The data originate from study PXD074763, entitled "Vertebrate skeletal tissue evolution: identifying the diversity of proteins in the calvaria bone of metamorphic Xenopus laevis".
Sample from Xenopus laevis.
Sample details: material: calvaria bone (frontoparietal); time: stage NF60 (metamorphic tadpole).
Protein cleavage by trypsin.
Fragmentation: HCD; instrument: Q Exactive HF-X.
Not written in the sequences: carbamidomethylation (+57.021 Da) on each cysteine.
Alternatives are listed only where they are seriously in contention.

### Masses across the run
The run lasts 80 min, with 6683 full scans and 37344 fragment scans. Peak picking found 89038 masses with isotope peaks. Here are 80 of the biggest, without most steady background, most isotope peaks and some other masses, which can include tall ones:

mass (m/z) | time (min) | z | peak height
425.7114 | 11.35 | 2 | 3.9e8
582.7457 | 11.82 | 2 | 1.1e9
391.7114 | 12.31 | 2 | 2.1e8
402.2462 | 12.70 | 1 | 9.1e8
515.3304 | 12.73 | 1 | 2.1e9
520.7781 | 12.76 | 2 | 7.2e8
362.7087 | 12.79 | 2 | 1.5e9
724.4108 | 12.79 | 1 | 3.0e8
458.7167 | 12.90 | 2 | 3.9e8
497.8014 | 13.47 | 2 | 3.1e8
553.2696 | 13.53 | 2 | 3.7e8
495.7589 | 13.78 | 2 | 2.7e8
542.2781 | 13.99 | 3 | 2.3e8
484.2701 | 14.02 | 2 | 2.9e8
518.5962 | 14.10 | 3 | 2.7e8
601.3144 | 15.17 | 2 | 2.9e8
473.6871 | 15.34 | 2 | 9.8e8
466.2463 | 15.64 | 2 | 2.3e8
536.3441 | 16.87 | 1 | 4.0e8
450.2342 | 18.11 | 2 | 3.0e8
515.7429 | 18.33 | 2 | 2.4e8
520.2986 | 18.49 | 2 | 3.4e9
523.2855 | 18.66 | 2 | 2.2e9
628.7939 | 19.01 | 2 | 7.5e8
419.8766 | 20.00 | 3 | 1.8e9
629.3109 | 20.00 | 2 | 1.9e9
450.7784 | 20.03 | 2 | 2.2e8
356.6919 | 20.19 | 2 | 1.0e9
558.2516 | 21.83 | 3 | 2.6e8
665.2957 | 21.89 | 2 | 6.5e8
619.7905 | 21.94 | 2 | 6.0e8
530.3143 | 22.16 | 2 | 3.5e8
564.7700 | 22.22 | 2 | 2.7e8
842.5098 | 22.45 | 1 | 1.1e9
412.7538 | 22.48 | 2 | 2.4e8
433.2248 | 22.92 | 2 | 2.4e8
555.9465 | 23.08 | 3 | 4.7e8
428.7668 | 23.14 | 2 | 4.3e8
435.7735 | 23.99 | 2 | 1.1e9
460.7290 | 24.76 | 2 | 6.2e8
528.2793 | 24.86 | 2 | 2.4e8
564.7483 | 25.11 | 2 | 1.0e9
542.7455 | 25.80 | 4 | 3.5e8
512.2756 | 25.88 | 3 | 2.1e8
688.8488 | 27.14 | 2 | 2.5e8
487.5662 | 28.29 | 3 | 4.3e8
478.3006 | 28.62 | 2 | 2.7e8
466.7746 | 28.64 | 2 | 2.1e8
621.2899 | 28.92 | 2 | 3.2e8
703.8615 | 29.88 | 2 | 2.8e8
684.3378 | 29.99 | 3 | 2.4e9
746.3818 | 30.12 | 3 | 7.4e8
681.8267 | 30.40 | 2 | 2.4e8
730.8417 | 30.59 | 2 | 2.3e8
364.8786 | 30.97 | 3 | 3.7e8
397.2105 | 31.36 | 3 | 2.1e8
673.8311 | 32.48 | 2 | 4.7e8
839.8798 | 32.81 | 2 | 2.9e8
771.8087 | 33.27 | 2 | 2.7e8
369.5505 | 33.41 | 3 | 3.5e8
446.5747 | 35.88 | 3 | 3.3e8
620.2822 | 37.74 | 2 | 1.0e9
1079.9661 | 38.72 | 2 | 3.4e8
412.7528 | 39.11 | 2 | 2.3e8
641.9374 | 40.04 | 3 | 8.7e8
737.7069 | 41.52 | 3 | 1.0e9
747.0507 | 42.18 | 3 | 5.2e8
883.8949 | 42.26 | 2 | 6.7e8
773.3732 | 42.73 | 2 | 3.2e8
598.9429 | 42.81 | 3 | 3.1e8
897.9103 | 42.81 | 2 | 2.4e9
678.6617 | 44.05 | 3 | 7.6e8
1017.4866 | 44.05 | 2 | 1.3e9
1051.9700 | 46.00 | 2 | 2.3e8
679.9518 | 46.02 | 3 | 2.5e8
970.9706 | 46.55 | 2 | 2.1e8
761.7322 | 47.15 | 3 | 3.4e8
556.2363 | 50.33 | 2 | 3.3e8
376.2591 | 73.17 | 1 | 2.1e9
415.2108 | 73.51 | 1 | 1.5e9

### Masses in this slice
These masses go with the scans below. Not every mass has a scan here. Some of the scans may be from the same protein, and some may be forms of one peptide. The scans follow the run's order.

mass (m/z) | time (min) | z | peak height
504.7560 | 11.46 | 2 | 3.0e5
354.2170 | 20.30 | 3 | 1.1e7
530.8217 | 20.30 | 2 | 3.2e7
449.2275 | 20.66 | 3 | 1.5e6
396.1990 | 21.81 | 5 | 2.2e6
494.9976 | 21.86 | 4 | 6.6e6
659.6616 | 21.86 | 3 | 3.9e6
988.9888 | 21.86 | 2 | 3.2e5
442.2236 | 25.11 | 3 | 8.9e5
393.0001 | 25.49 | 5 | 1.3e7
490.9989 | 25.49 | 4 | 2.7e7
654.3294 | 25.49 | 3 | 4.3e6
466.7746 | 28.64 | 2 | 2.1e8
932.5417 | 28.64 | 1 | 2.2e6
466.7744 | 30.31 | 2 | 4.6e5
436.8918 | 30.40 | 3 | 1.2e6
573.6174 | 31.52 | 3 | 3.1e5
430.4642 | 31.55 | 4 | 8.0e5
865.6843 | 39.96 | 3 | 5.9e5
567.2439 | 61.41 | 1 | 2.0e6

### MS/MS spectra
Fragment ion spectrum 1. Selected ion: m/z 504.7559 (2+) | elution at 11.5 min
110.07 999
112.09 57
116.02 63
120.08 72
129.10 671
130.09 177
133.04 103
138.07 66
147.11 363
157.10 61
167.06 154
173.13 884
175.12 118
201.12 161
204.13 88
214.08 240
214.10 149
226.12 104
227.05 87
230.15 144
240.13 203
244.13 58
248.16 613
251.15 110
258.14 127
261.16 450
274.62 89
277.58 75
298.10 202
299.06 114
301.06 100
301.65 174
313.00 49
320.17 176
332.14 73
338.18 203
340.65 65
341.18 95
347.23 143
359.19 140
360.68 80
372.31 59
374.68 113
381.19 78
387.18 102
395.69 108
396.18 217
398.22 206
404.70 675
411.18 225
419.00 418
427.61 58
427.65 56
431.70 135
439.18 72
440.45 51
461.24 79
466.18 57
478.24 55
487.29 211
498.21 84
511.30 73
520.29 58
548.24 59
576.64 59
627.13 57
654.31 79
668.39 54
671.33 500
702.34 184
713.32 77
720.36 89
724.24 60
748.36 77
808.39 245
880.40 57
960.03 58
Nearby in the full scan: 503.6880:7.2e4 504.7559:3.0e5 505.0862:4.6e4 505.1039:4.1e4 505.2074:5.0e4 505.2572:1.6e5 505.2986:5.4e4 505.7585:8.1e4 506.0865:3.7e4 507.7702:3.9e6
Candidate sequences:
  SLHCLHNK (prob. 99%)
Source protein: Alpha-2-antiplasmin isoform X1 (serpinf2.L, A0A1L8HD88)
Ion assignments:
m/z 110.07: Imm-H
m/z 129.10: y1-H2O
m/z 130.09: y1-NH3
m/z 133.04: Imm-C(cam)
m/z 147.11: y1
m/z 173.13: a2
m/z 201.12: b2
m/z 244.13: y2-NH3
m/z 251.15: internal LH
m/z 261.16: y2
m/z 298.10: internal HC
m/z 320.17: b3-H2O
m/z 338.18: b3
m/z 374.68: b6 2+
m/z 381.19: y3-NH3
m/z 396.18: y6-NH3 2+
m/z 398.22: y3
m/z 404.70: y6 2+
m/z 411.18: internal LHC
m/z 431.70: b7 2+
m/z 461.24: y7 2+
m/z 498.21: b4
m/z 511.30: y4
m/z 548.24: internal HCLH
m/z 654.31: y5-NH3
m/z 671.33: y5
m/z 720.36: a6
m/z 748.36: b6
m/z 808.39: y6

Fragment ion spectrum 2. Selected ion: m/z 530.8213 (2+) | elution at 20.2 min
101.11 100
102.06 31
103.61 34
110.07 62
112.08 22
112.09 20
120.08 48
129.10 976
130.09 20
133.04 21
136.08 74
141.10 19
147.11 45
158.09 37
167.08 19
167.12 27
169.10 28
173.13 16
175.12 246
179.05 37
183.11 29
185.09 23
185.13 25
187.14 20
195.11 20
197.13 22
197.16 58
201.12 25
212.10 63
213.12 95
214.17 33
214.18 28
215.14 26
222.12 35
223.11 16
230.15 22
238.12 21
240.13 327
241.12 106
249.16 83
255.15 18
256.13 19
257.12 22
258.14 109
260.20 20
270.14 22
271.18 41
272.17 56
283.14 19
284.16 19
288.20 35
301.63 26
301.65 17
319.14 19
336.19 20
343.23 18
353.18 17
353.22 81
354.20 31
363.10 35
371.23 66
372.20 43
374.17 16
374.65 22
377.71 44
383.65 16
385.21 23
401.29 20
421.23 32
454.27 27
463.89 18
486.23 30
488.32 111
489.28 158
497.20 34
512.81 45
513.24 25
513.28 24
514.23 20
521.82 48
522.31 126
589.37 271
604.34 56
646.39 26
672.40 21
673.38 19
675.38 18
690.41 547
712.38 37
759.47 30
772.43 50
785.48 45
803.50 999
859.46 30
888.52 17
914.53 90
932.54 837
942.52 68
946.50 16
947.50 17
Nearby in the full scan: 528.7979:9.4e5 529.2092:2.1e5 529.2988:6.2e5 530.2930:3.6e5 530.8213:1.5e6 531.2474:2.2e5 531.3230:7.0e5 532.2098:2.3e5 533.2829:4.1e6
Candidate sequences:
  KELTTSILR (prob. 99%)
Source protein: Alpha-2-antiplasmin isoform X1 (serpinf2.L, A0A1L8HD88)
Ion assignments:
m/z 101.11: a1
m/z 102.06: Imm-E
m/z 112.09: Imm-R-NH3
m/z 158.09: y1-NH3
m/z 173.13: internal SI-CO
m/z 175.12: y1
m/z 183.11: internal SI-H2O
m/z 187.14: internal LT-CO
m/z 197.13: internal LT-H2O
m/z 201.12: internal SI
m/z 215.14: internal LT
m/z 230.15: a2
m/z 240.13: b2-H2O
m/z 241.12: b2-NH3
m/z 258.14: b2
m/z 271.18: y2-NH3
m/z 288.20: y2
m/z 343.23: a3
m/z 353.22: b3-H2O
m/z 354.20: b3-NH3
m/z 371.23: b3
m/z 401.29: y3
m/z 454.27: b4-H2O
m/z 488.32: y4
m/z 521.82: prec-H2O 2+
m/z 522.31: prec-NH3 2+
m/z 589.37: y5
m/z 672.40: y6-H2O
m/z 673.38: y6-NH3
m/z 690.41: y6
m/z 785.48: y7-H2O
m/z 803.50: y7
m/z 914.53: y8-H2O
m/z 932.54: y8

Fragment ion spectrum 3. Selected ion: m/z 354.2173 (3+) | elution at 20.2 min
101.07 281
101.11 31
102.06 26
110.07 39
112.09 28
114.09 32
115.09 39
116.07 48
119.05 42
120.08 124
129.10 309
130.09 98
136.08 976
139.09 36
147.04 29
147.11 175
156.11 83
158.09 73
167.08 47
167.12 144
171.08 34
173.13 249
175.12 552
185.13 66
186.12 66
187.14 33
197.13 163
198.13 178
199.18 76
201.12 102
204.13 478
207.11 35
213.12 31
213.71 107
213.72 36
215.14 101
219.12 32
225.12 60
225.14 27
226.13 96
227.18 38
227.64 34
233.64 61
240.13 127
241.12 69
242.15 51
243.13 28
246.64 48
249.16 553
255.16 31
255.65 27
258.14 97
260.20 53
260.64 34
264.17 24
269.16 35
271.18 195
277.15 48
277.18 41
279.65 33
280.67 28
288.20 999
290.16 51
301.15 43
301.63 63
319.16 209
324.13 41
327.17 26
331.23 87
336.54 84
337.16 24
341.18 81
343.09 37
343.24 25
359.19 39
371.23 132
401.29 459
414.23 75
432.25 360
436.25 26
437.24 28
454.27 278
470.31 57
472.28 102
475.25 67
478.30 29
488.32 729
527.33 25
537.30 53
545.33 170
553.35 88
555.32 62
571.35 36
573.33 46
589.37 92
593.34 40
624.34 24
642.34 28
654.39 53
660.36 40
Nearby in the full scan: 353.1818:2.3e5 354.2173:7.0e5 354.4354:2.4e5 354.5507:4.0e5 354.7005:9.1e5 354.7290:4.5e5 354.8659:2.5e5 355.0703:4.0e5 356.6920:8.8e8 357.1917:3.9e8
Same neutral mass as scan 2, at another charge and at about the same time. Recurring here: scan 2's b2, b3, y1, y2, y3, y4 and y5.
Candidate sequences:
  KELTTSILR (prob. 99%)
Source protein: Alpha-2-antiplasmin isoform X1 (serpinf2.L, A0A1L8HD88)
Ion assignments:
m/z 101.11: a1
m/z 102.06: Imm-E
m/z 112.09: Imm-R-NH3
m/z 158.09: y1-NH3
m/z 175.12: y1
m/z 227.64: b4-H2O 2+
m/z 240.13: b2-H2O
m/z 241.12: b2-NH3
m/z 258.14: b2
m/z 271.18: y2-NH3
m/z 288.20: y2
m/z 343.24: a3
m/z 371.23: b3
m/z 401.29: y3
m/z 454.27: b4-H2O
m/z 470.31: y4-H2O
m/z 472.28: b4
m/z 488.32: y4
m/z 545.33: a5
m/z 555.32: b5-H2O
m/z 571.35: y5-H2O
m/z 573.33: b5
m/z 589.37: y5
m/z 642.34: b6-H2O
m/z 660.36: b6

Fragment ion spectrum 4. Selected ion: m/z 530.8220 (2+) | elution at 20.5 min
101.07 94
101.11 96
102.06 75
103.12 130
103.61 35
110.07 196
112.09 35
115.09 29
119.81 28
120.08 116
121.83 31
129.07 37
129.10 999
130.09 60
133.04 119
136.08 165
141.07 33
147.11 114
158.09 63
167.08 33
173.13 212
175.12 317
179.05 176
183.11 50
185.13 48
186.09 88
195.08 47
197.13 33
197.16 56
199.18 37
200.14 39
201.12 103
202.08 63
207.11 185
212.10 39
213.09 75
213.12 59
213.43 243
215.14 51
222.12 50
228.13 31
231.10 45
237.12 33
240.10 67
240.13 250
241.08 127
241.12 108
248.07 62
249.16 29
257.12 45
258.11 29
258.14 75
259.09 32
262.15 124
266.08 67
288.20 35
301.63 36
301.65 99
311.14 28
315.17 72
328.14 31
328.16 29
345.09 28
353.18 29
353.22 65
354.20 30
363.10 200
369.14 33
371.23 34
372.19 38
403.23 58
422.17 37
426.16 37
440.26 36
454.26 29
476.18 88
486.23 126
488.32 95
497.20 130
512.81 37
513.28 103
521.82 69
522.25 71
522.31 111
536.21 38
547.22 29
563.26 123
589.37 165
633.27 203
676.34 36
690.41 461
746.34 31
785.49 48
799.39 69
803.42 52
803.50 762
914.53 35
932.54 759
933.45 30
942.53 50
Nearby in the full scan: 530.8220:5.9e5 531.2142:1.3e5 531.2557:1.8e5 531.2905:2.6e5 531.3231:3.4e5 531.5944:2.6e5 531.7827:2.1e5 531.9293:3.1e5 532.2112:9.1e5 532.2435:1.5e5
Same neutral mass as scan 3, in a different charge state and at about the same time. Shared peaks include scan 3's b2, b3, y1, y2, y4 and y5.
Candidate sequences:
  KELTTSILR (prob. 99%)
Source protein: Alpha-2-antiplasmin isoform X1 (serpinf2.L, A0A1L8HD88)
Ion assignments:
m/z 101.11: a1
m/z 102.06: Imm-E
m/z 112.09: Imm-R-NH3
m/z 158.09: y1-NH3
m/z 175.12: y1
m/z 240.13: b2-H2O
m/z 241.12: b2-NH3
m/z 258.14: b2
m/z 288.20: y2
m/z 353.22: b3-H2O
m/z 354.20: b3-NH3
m/z 371.23: b3
m/z 454.26: b4-H2O
m/z 488.32: y4
m/z 521.82: prec-H2O 2+
m/z 522.31: prec-NH3 2+
m/z 589.37: y5
m/z 690.41: y6
m/z 785.49: y7-H2O
m/z 803.50: y7
m/z 914.53: y8-H2O
m/z 932.54: y8
Probably co-isolated: QEQLCLDR, 2+, precursor 531.26. Ions: b2 258.11, y3 403.23, y4 563.26, y5 676.34, y7 933.45

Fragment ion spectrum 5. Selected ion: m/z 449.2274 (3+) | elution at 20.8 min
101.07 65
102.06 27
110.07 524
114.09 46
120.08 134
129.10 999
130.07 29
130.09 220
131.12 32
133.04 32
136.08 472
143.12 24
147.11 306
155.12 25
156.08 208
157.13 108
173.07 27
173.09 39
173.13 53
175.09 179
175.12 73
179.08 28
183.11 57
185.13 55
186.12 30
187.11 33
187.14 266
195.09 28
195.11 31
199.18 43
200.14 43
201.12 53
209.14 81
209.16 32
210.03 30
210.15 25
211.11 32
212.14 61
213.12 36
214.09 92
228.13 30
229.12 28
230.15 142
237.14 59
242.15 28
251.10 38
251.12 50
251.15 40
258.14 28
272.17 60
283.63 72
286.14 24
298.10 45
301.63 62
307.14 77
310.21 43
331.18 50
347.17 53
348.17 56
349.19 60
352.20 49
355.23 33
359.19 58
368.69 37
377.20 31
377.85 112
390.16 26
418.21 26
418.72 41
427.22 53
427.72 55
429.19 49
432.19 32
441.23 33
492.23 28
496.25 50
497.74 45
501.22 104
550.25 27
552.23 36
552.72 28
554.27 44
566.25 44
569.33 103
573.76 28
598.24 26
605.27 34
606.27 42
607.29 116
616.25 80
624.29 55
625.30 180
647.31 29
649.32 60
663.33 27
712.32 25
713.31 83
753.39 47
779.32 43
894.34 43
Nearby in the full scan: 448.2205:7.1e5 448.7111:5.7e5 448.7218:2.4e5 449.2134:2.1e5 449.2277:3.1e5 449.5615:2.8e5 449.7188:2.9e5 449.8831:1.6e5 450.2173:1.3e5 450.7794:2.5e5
Candidate sequences:
  TLHVESLHCLH (prob. 25%)
  anything else (prob. 75%)
Source protein: Alpha-2-antiplasmin isoform X1 (serpinf2.L, A0A1L8HD88), if the peptide is right
Ion assignments:
m/z 102.06: Imm-E
m/z 110.07: Imm-H
m/z 133.04: Imm-C(cam)
m/z 156.08: y1
m/z 187.14: a2
m/z 251.15: y2-H2O
m/z 283.63: y4 2+
m/z 352.20: b3
m/z 377.85: y9 3+
m/z 429.19: y3
m/z 497.74: y8 2+
m/z 566.25: y4

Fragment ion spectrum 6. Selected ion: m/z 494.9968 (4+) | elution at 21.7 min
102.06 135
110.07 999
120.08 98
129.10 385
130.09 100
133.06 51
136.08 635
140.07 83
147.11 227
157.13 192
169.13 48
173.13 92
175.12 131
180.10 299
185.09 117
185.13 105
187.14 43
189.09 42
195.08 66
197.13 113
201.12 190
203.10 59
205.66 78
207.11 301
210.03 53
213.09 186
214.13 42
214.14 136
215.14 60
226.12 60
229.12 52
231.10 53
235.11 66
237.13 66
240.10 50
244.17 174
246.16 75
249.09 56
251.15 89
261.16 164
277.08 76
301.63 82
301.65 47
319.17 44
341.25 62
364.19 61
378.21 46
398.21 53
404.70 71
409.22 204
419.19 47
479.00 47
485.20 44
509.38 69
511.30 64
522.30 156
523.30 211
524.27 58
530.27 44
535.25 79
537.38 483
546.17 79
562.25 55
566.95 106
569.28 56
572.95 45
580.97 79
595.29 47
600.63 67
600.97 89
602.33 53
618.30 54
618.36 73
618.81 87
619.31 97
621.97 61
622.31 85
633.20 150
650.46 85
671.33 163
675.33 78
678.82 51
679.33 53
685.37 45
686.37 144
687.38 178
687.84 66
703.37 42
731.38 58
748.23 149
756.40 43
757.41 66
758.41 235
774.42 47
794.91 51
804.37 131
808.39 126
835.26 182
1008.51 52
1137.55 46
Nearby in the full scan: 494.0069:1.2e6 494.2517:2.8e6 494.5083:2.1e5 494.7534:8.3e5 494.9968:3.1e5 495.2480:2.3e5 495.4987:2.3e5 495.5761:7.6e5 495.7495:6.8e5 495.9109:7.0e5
Relative to scan 1, the neutral mass is about 968.46 Da heavier. The peaks in common include scan 1's y1, y2, y3, y4, y5, y6 and y6 2+.
Candidate sequences:
  LM[Oxidation]ETLHVESLHCLHNK (prob. 98%)
Source protein: Alpha-2-antiplasmin isoform X1 (serpinf2.L, A0A1L8HD88)
Ion assignments:
m/z 102.06: Imm-E
m/z 110.07: Imm-H
m/z 129.10: y1-H2O
m/z 130.09: y1-NH3
m/z 147.11: y1
m/z 197.13: b2-CH4SO
m/z 261.16: y2
m/z 398.21: y3
m/z 404.70: y6 2+
m/z 479.00: prec-CH4SO 4+
m/z 511.30: y4
m/z 569.28: y9 2+
m/z 572.95: b14 3+
m/z 618.81: y10 2+
m/z 619.31: y10 2+ iso1
m/z 621.97: y15 3+
m/z 671.33: y5
m/z 678.82: y11-NH3 2+
m/z 679.33: y11-NH3 2+ iso1
m/z 808.39: y6
m/z 1008.51: y8
m/z 1137.55: y9
Probably co-isolated: ETAYIYAR, 2+, precursor 493.75. Ions: y1 175.12, b2 231.10, y2 246.16, y3 409.22, y4 522.30, y5 685.37, y6 756.40

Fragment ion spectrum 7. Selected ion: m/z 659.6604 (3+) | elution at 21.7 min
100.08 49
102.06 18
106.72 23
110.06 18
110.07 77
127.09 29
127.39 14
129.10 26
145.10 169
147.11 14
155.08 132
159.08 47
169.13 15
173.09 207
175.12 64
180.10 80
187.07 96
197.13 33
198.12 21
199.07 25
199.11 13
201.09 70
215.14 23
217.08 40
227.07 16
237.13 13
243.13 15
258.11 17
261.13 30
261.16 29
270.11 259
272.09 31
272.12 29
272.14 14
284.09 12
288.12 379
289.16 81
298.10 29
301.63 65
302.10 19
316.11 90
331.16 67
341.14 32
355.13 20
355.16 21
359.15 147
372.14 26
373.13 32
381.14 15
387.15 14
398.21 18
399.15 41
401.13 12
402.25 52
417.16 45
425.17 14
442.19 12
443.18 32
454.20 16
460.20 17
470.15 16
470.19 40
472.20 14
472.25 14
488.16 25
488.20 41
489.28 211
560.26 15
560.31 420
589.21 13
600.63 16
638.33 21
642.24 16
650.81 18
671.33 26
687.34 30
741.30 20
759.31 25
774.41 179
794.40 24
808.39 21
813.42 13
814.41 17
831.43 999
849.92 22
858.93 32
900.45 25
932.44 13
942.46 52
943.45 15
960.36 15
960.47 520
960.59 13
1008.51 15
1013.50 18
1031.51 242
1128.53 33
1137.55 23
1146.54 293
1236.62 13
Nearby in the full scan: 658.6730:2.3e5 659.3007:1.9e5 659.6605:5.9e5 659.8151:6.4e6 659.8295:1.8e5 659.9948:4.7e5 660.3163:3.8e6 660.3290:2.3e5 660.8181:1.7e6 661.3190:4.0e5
The same neutral mass as scan 6, at another charge and at about the same time. Recurring here: that scan's y1, y2, y3, y5, y6, y8 and y9.
Candidate sequences:
  LM[Oxidation]ETLHVESLHCLHNK (prob. 90%)
Source protein: Alpha-2-antiplasmin isoform X1 (serpinf2.L, A0A1L8HD88)
Ion assignments:
m/z 102.06: Imm-E
m/z 110.07: Imm-H
m/z 129.10: y1-H2O
m/z 147.11: y1
m/z 197.13: b2-CH4SO
m/z 261.13: b2
m/z 261.16: y2
m/z 398.21: y3
m/z 638.33: prec-CH4SO 3+
m/z 671.33: y5
m/z 687.34: y11 2+
m/z 794.40: y13 2+
m/z 808.39: y6
m/z 900.45: y15-CH4SO 2+
m/z 932.44: y15 2+
m/z 1008.51: y8
m/z 1137.55: y9
m/z 1236.62: y10

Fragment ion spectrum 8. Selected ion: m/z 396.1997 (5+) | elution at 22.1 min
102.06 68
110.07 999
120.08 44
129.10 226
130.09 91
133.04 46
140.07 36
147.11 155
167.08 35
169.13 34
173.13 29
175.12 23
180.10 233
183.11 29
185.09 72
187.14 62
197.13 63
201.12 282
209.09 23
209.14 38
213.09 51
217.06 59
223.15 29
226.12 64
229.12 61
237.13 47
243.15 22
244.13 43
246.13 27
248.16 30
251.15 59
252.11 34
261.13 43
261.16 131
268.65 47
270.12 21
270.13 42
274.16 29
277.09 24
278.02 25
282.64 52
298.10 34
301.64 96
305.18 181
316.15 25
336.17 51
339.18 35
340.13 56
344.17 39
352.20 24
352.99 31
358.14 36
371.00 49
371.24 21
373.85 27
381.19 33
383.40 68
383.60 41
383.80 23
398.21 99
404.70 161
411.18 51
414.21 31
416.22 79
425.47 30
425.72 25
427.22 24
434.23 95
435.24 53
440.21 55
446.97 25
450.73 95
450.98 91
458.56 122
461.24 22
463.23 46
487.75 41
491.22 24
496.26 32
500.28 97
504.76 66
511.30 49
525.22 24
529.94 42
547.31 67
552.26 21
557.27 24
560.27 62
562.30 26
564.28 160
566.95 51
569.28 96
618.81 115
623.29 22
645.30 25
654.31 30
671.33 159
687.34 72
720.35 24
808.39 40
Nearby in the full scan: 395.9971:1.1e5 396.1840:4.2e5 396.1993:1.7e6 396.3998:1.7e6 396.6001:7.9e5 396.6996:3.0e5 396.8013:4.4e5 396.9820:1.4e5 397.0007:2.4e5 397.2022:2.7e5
The same neutral mass as scan 7, in a different charge state and at about the same time. Shared peaks include that scan's b2, y1, y2, y3, y5, y6 and y11 2+.
Candidate sequences:
  LM[Oxidation]ETLHVESLHCLHNK (prob. 99%)
Source protein: Alpha-2-antiplasmin isoform X1 (serpinf2.L, A0A1L8HD88)
Ion assignments:
m/z 102.06: Imm-E
m/z 110.07: Imm-H
m/z 129.10: y1-H2O
m/z 130.09: y1-NH3
m/z 133.04: Imm-C(cam)
m/z 147.11: y1
m/z 173.13: internal SL-CO
m/z 183.11: internal SL-H2O
m/z 197.13: b2-CH4SO
m/z 201.12: internal SL
m/z 209.14: internal HV-CO
m/z 223.15: internal LH-CO
m/z 229.12: internal VE
m/z 237.13: internal HV
m/z 243.15: y2-H2O
m/z 244.13: y2-NH3
m/z 251.15: internal LH
m/z 252.11: internal HN
m/z 261.13: b2
m/z 261.16: y2
m/z 270.13: y6 3+
m/z 277.09: internal M[Oxidation]E
m/z 298.10: internal HC
m/z 316.15: internal VES
m/z 336.17: y5 2+
m/z 344.17: y14 5+
m/z 352.20: internal TLH
m/z 381.19: y3-NH3
m/z 383.40: prec-CH4SO 5+
m/z 383.60: prec-CH4SO 5+ iso1
m/z 383.80: prec-CH4SO 5+ iso2
m/z 398.21: y3
m/z 404.70: y6 2+
m/z 411.18: internal LHC
m/z 427.22: b4-CH4SO
m/z 458.56: y11 3+
m/z 461.24: y7 2+
m/z 496.26: y12 3+
m/z 504.76: y8 2+
m/z 511.30: y4
m/z 525.22: internal CLHN
m/z 529.94: y13 3+
m/z 560.27: y9-H2O 2+
m/z 569.28: y9 2+
m/z 618.81: y10 2+
m/z 654.31: y5-NH3
m/z 671.33: y5
m/z 687.34: y11 2+
m/z 808.39: y6

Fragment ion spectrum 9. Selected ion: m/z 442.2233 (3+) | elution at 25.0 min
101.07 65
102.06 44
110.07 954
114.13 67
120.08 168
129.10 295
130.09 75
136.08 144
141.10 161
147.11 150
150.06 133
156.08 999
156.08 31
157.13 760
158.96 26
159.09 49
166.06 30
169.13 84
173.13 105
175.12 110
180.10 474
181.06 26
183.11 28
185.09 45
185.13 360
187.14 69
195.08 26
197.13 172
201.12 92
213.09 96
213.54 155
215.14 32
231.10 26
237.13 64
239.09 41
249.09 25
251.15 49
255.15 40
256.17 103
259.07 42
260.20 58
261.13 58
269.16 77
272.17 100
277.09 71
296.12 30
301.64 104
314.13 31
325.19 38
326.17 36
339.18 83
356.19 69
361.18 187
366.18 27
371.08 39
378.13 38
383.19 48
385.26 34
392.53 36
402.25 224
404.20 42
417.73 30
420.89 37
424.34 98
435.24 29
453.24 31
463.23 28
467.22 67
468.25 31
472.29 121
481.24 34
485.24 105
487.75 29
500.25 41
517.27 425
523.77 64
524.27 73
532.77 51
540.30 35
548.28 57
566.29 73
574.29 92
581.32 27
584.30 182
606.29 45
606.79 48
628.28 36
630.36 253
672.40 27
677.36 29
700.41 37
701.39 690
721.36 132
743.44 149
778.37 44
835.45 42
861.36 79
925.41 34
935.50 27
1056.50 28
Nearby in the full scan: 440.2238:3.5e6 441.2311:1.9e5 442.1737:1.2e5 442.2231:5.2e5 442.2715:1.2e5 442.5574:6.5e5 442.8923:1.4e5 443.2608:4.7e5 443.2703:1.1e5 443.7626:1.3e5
Against scan 6, the neutral mass is about 652.31 Da lighter. Shifted by that mass: scan 6's y6 to 156.08 (y1 here), y8 to 356.19 (y3 here), y9 to 485.24 (y4 here).
Candidate sequences:
  LM[Oxidation]ETLHVESLH (prob. 99%)
Source protein: Alpha-2-antiplasmin isoform X1 (serpinf2.L, A0A1L8HD88)
Ion assignments:
m/z 102.06: Imm-E
m/z 110.07: Imm-H
m/z 156.08: y1
m/z 197.13: b2-CH4SO
m/z 251.15: y2-H2O
m/z 261.13: b2
m/z 269.16: y2
m/z 326.17: b3-CH4SO
m/z 356.19: y3
m/z 361.18: y6 2+
m/z 366.18: internal HVE
m/z 378.13: internal M[Oxidation]ET
m/z 417.73: y7 2+
m/z 420.89: prec-CH4SO 3+
m/z 467.22: y4-H2O
m/z 468.25: y8 2+
m/z 481.24: internal ETLH
m/z 485.24: y4
m/z 523.77: y9-H2O 2+
m/z 524.27: y9-H2O 2+ iso1
m/z 532.77: y9 2+
m/z 540.30: b5-CH4SO
m/z 566.29: y5-H2O
m/z 574.29: y10-CH4SO 2+
m/z 584.30: y5
m/z 606.29: y10 2+
m/z 606.79: y10 2+ iso1
m/z 677.36: b6-CH4SO
m/z 721.36: y6
m/z 935.50: y8
m/z 1056.50: b9

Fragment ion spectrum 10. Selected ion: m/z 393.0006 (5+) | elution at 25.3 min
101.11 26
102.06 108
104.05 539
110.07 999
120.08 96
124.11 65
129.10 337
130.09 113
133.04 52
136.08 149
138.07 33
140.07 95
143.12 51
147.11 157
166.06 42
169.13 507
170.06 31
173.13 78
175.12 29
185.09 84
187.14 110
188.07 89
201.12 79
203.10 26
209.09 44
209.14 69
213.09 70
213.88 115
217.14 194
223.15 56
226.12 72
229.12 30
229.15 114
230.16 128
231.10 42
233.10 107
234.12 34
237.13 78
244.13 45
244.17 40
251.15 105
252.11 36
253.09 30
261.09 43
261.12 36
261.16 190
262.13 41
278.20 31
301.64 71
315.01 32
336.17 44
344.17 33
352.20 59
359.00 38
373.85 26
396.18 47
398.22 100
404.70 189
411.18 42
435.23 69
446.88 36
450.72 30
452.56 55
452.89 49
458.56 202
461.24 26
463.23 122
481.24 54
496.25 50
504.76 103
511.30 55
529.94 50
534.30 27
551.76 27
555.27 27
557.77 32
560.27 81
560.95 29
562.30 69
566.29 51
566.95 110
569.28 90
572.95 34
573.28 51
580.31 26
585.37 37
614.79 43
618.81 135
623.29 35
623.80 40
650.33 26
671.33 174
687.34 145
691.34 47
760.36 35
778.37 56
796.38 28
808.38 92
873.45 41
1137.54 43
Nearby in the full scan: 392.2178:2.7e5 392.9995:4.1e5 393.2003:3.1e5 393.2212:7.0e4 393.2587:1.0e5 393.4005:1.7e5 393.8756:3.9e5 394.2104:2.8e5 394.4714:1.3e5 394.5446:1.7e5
Against scan 6, the neutral mass is about 15.99 Da lighter. The peaks in common include scan 6's y3, y4, y5, y6, y6 2+, y9, y9 2+ and y10 2+.
Candidate sequences:
  LMETLHVESLHCLHNK (prob. 99%)
Source protein: Alpha-2-antiplasmin isoform X1 (serpinf2.L, A0A1L8HD88)
Ion assignments:
m/z 101.11: Imm-K
m/z 102.06: Imm-E
m/z 104.05: Imm-M
m/z 110.07: Imm-H
m/z 129.10: y1-H2O
m/z 130.09: y1-NH3
m/z 133.04: Imm-C(cam)
m/z 147.11: y1
m/z 173.13: internal SL-CO
m/z 201.12: internal SL
m/z 203.10: internal ET-CO
m/z 209.14: internal HV-CO
m/z 213.09: internal ET-H2O
m/z 217.14: a2
m/z 223.15: internal LH-CO
m/z 229.12: internal VE
m/z 231.10: internal ET
m/z 233.10: internal ME-CO
m/z 237.13: internal HV
m/z 244.13: y2-NH3
m/z 251.15: internal LH
m/z 252.11: internal HN
m/z 261.09: internal ME
m/z 261.16: y2
m/z 336.17: y5 2+
m/z 344.17: y14 5+
m/z 352.20: internal TLH
m/z 396.18: y6-NH3 2+
m/z 398.22: y3
m/z 404.70: y6 2+
m/z 411.18: internal LHC
m/z 458.56: y11 3+
m/z 461.24: y7 2+
m/z 481.24: internal ETLH
m/z 496.25: y12 3+
m/z 504.76: y8 2+
m/z 511.30: y4
m/z 529.94: y13 3+
m/z 560.27: y9-H2O 2+
m/z 569.28: y9 2+
m/z 572.95: y14 3+
m/z 573.28: y14 3+ iso1
m/z 618.81: y10 2+
m/z 671.33: y5
m/z 687.34: y11 2+
m/z 808.38: y6
m/z 1137.54: y9

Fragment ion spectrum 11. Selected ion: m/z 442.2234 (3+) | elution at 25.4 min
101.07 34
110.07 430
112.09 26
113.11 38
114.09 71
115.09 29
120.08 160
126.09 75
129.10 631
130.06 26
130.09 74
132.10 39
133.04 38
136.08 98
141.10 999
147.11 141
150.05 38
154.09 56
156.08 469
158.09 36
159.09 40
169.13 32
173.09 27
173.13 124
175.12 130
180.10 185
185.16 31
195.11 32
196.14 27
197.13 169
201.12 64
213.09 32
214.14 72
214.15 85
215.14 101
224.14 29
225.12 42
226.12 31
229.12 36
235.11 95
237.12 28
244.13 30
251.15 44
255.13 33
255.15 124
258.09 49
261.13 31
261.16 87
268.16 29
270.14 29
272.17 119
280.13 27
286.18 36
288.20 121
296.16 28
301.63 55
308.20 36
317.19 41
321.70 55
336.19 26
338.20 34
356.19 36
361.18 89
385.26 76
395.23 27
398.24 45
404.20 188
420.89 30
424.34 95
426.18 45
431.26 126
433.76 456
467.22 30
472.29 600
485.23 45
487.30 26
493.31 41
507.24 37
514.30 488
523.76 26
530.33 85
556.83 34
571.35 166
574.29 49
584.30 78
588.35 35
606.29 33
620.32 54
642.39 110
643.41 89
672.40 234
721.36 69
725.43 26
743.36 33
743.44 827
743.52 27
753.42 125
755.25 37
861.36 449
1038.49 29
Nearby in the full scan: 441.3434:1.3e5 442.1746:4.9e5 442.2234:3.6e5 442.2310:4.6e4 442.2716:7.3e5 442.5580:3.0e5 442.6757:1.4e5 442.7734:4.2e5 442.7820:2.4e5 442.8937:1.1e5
The same precursor as scan 9 and at about the same time. Shared peaks include scan 9's b2, y1, y3, y4, y5, y6, y6 2+ and y10 2+.
Candidate sequences:
  LM[Oxidation]ETLHVESLH (prob. 85%)
  anything else (prob. 15%)
Source protein: Alpha-2-antiplasmin isoform X1 (serpinf2.L, A0A1L8HD88)
Ion assignments:
m/z 110.07: Imm-H
m/z 156.08: y1
m/z 197.13: b2-CH4SO
m/z 251.15: y2-H2O
m/z 261.13: b2
m/z 356.19: y3
m/z 361.18: y6 2+
m/z 420.89: prec-CH4SO 3+
m/z 467.22: y4-H2O
m/z 485.23: y4
m/z 523.76: y9-H2O 2+
m/z 574.29: y10-CH4SO 2+
m/z 584.30: y5
m/z 606.29: y10 2+
m/z 721.36: y6
m/z 1038.49: b9-H2O

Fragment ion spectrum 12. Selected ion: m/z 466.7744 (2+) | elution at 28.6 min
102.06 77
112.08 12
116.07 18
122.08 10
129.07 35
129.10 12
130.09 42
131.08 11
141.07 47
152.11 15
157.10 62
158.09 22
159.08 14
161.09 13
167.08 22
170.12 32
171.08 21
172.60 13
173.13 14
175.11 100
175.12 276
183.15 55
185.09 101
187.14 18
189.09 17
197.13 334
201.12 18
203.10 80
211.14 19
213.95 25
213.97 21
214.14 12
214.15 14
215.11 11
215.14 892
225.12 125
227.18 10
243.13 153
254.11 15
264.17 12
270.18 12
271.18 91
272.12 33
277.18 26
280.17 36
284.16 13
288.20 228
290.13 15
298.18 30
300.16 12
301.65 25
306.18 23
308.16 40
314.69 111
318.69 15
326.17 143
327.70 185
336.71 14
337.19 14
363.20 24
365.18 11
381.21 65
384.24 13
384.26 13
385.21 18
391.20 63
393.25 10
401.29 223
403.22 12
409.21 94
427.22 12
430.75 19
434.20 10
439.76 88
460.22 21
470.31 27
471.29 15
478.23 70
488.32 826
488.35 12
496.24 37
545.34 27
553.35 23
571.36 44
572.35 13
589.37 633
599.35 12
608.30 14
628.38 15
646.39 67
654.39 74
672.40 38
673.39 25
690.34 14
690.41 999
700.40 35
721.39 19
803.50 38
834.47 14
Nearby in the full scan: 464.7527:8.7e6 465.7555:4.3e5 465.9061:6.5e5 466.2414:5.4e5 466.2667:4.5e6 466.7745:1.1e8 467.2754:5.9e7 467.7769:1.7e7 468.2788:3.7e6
Compared with scan 2, this peptide measures about 128.09 Da lighter. Shared peaks include that scan's y1, y2, y3, y4, y5, y6 and y7. Moved by the same mass: scan 2's b3 to 243.13 (b2 here).
Candidate sequences:
  ELTTSILR (prob. 99%)
Source protein: Alpha-2-antiplasmin isoform X1 (serpinf2.L, A0A1L8HD88)
Ion assignments:
m/z 102.06: a1
m/z 158.09: y1-NH3
m/z 161.09: internal TS-CO
m/z 171.08: internal TS-H2O
m/z 173.13: internal SI-CO
m/z 175.11: internal TT-CO
m/z 175.12: y1
m/z 185.09: internal TT-H2O
m/z 189.09: internal TS
m/z 201.12: internal SI
m/z 203.10: internal TT
m/z 215.14: a2
m/z 225.12: b2-H2O
m/z 227.18: internal IL
m/z 243.13: b2
m/z 271.18: y2-NH3
m/z 272.12: internal TTS-H2O
m/z 288.20: y2
m/z 290.13: internal TTS
m/z 326.17: b3-H2O
m/z 336.71: y6-H2O 2+
m/z 384.26: y3-NH3
m/z 393.25: y7-H2O 2+
m/z 401.29: y3
m/z 403.22: internal LTTS
m/z 427.22: b4-H2O
m/z 470.31: y4-H2O
m/z 471.29: y4-NH3
m/z 488.32: y4
m/z 571.36: y5-H2O
m/z 572.35: y5-NH3
m/z 589.37: y5
m/z 672.40: y6-H2O
m/z 673.39: y6-NH3
m/z 690.41: y6
m/z 803.50: y7

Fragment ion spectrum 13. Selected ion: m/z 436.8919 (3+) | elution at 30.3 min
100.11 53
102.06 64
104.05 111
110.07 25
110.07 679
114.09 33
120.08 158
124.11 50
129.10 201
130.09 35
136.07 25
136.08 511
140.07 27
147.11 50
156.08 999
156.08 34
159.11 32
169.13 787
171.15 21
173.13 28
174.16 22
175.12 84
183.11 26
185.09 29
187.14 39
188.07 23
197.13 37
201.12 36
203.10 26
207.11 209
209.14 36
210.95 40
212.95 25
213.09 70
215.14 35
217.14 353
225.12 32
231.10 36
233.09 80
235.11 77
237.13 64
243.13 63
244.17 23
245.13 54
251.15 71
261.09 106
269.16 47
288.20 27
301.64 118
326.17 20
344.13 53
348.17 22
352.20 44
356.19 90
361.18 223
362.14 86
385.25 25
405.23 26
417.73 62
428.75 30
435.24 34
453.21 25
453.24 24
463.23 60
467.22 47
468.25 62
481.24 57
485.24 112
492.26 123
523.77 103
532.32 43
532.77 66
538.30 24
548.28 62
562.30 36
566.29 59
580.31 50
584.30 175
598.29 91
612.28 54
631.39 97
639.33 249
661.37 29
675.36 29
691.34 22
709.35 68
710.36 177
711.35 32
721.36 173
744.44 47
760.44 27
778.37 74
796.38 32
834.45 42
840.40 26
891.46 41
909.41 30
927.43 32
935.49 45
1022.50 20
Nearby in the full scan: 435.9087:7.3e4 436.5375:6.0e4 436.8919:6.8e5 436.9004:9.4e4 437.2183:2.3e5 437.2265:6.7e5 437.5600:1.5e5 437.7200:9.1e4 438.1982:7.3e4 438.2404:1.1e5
Against scan 9, the neutral mass is about 15.99 Da lighter. Shared peaks include that scan's y4, y5, y6, y6 2+, y7 2+, y8, y8 2+ and y9 2+. Moved by the same mass, divided by the ion's charge: that scan's b2 to 245.13, y10 2+ to 598.29.
Candidate sequences:
  LMETLHVESLH (prob. 99%)
Source protein: Alpha-2-antiplasmin isoform X1 (serpinf2.L, A0A1L8HD88)
Ion assignments:
m/z 102.06: Imm-E
m/z 104.05: Imm-M
m/z 110.07: Imm-H
m/z 156.08: y1
m/z 217.14: a2
m/z 245.13: b2
m/z 251.15: y2-H2O
m/z 269.16: y2
m/z 344.13: internal MET-H2O
m/z 352.20: internal TLH
m/z 356.19: y3
m/z 361.18: y6 2+
m/z 362.14: internal MET
m/z 417.73: y7 2+
m/z 453.21: internal HVES
m/z 467.22: y4-H2O
m/z 468.25: y8 2+
m/z 481.24: internal ETLH
m/z 485.24: y4
m/z 523.77: y9-H2O 2+
m/z 532.77: y9 2+
m/z 566.29: y5-H2O
m/z 584.30: y5
m/z 598.29: y10 2+
m/z 721.36: y6
m/z 834.45: y7
m/z 935.49: y8
m/z 1022.50: b9-H2O

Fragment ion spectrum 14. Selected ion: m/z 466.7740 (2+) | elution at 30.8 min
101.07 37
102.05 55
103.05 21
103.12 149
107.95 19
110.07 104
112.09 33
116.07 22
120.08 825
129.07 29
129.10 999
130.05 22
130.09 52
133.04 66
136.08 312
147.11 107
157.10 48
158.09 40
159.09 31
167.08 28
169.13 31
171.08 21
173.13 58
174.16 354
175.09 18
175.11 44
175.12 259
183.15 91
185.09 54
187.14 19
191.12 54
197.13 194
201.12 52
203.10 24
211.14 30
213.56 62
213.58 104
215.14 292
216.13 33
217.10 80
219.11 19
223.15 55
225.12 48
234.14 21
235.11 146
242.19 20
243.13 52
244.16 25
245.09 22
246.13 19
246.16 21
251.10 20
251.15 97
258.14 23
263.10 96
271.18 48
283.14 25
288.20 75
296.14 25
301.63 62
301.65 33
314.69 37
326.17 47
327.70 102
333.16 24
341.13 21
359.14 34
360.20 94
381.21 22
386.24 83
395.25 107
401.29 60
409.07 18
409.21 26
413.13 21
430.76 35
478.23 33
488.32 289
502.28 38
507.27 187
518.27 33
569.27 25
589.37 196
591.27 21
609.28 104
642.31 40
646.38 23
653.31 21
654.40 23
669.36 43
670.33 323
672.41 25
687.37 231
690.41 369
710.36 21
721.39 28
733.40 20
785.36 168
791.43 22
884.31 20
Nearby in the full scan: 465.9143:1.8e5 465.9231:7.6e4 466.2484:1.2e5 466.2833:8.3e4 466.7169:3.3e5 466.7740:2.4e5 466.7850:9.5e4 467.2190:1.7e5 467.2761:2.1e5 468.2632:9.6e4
The same precursor as scan 12, but 2 min later. The peaks in common include that scan's b2, y1, y2, y3, y4, y5 and y6.
Candidate sequences:
  ELTTSILR (prob. 99%)
Source protein: Alpha-2-antiplasmin isoform X1 (serpinf2.L, A0A1L8HD88)
Ion assignments:
m/z 102.05: a1
m/z 112.09: Imm-R-NH3
m/z 158.09: y1-NH3
m/z 175.12: y1
m/z 215.14: a2
m/z 225.12: b2-H2O
m/z 243.13: b2
m/z 271.18: y2-NH3
m/z 288.20: y2
m/z 326.17: b3-H2O
m/z 401.29: y3
m/z 488.32: y4
m/z 589.37: y5
m/z 672.41: y6-H2O
m/z 690.41: y6

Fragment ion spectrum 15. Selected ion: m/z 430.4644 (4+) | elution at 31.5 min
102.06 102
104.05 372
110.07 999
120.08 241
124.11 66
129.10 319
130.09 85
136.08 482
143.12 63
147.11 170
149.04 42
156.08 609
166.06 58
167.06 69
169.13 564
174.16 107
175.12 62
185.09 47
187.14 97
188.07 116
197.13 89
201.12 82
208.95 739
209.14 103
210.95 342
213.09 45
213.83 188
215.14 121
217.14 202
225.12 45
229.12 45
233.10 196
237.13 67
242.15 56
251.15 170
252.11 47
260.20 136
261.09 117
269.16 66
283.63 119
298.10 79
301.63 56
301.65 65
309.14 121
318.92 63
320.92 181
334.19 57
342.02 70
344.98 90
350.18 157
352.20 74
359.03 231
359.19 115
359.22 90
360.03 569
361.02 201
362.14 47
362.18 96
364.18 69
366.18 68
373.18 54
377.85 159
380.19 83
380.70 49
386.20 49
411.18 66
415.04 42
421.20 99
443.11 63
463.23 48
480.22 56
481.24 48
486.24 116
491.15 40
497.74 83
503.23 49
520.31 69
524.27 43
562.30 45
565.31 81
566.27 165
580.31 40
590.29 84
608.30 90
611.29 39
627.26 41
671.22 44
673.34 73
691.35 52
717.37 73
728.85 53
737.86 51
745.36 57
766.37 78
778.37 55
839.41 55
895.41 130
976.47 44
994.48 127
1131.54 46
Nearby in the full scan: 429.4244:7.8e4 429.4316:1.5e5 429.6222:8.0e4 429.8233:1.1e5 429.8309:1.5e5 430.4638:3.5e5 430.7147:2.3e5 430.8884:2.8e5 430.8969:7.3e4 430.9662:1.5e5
Against scan 10, this peptide measures about 242.14 Da lighter. Shifted by that mass, divided by the ion's charge: that scan's y3 to 156.08 (y1 here), y4 to 269.16 (y2 here), y6 2+ to 283.63 (y4 2+ here), y9 to 895.41 (y7 here), y10 2+ to 497.74 (y8 2+ here).
Candidate sequences:
  LMETLHVESLHCLH (prob. 99%)
Source protein: Alpha-2-antiplasmin isoform X1 (serpinf2.L, A0A1L8HD88)
Ion assignments:
m/z 102.06: Imm-E
m/z 104.05: Imm-M
m/z 110.07: Imm-H
m/z 156.08: y1
m/z 217.14: a2
m/z 251.15: y2-H2O
m/z 269.16: y2
m/z 283.63: y4 2+
m/z 334.19: internal TLH-H2O
m/z 352.20: internal TLH
m/z 362.14: internal MET
m/z 366.18: internal HVE
m/z 377.85: y9 3+
m/z 411.18: y3-H2O
m/z 481.24: internal ETLH
m/z 497.74: y8 2+
m/z 524.27: internal LHCL
m/z 566.27: y9 2+
m/z 673.34: y11 2+
m/z 728.85: y12-H2O 2+
m/z 737.86: y12 2+
m/z 766.37: y6
m/z 895.41: y7
m/z 976.47: y8-H2O
m/z 994.48: y8
m/z 1131.54: y9

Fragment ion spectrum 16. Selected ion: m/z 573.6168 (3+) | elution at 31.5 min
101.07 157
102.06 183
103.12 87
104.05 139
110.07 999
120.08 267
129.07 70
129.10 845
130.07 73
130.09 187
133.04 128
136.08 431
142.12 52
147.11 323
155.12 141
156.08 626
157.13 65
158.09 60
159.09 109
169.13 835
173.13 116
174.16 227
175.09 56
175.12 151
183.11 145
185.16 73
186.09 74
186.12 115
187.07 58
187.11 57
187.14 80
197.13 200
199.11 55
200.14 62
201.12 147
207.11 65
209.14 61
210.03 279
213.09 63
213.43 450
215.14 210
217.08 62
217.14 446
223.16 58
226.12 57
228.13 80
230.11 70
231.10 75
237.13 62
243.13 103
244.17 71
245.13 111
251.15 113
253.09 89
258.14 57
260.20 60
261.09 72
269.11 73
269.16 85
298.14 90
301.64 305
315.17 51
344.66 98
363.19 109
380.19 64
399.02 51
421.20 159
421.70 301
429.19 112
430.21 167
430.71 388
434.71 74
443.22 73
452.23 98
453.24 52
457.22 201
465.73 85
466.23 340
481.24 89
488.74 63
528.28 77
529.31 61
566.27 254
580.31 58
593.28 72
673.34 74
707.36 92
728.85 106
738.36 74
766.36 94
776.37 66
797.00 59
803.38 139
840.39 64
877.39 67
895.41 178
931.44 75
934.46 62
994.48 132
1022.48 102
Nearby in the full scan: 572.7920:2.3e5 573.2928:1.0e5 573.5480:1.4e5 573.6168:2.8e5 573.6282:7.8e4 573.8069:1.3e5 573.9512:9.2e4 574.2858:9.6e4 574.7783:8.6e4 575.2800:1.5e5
The same neutral mass as scan 15, in a different charge state and at about the same time. The peaks in common include that scan's y1, y2, y6, y7, y8, y9 2+ and y11 2+.
Candidate sequences:
  LMETLHVESLHCLH (prob. 99%)
Source protein: Alpha-2-antiplasmin isoform X1 (serpinf2.L, A0A1L8HD88)
Ion assignments:
m/z 102.06: Imm-E
m/z 104.05: Imm-M
m/z 110.07: Imm-H
m/z 133.04: Imm-C(cam)
m/z 156.08: y1
m/z 217.14: a2
m/z 245.13: b2
m/z 251.15: y2-H2O
m/z 269.16: y2
m/z 363.19: b6 2+
m/z 429.19: y3
m/z 481.24: internal ETLH
m/z 488.74: y8-H2O 2+
m/z 566.27: y9 2+
m/z 673.34: y11 2+
m/z 707.36: b6-H2O
m/z 728.85: y12-H2O 2+
m/z 766.36: y6
m/z 803.38: y13 2+
m/z 895.41: y7
m/z 994.48: y8

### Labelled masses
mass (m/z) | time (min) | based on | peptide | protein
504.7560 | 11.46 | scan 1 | SLHCLHNK | serpinf2.L
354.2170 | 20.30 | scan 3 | KELTTSILR | serpinf2.L
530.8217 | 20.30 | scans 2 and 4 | KELTTSILR | serpinf2.L
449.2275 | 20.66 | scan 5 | TLHVESLHCLH (only a guess) | serpinf2.L, if the peptide is right
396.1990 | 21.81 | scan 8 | LM[Oxidation]ETLHVESLHCLHNK | serpinf2.L
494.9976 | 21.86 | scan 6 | LM[Oxidation]ETLHVESLHCLHNK | serpinf2.L
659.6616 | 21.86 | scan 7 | LM[Oxidation]ETLHVESLHCLHNK | serpinf2.L
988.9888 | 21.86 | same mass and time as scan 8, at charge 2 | LM[Oxidation]ETLHVESLHCLHNK | serpinf2.L
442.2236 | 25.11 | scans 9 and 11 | LM[Oxidation]ETLHVESLH | serpinf2.L
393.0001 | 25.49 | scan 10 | LMETLHVESLHCLHNK | serpinf2.L
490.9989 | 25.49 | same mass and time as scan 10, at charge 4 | LMETLHVESLHCLHNK | serpinf2.L
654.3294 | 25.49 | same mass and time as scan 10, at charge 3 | LMETLHVESLHCLHNK | serpinf2.L
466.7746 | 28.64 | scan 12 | ELTTSILR | serpinf2.L
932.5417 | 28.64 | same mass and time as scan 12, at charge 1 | ELTTSILR | serpinf2.L
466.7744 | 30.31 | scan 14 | ELTTSILR | serpinf2.L
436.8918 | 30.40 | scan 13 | LMETLHVESLH | serpinf2.L
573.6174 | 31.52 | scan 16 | LMETLHVESLHCLH | serpinf2.L
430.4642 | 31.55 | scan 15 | LMETLHVESLHCLH | serpinf2.L
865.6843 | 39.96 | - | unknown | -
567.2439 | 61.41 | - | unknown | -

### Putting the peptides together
- Scans 1, 2, 3, 4, 6, 7, 8, 9, 10, 11, 12, 13, 14, 15 and 16: 6 peptides of Alpha-2-antiplasmin isoform X1 (serpinf2.L, A0A1L8HD88). These scans cover residues 265-280 and 286-294 of its 591 residues. Scan 5 may belong here too.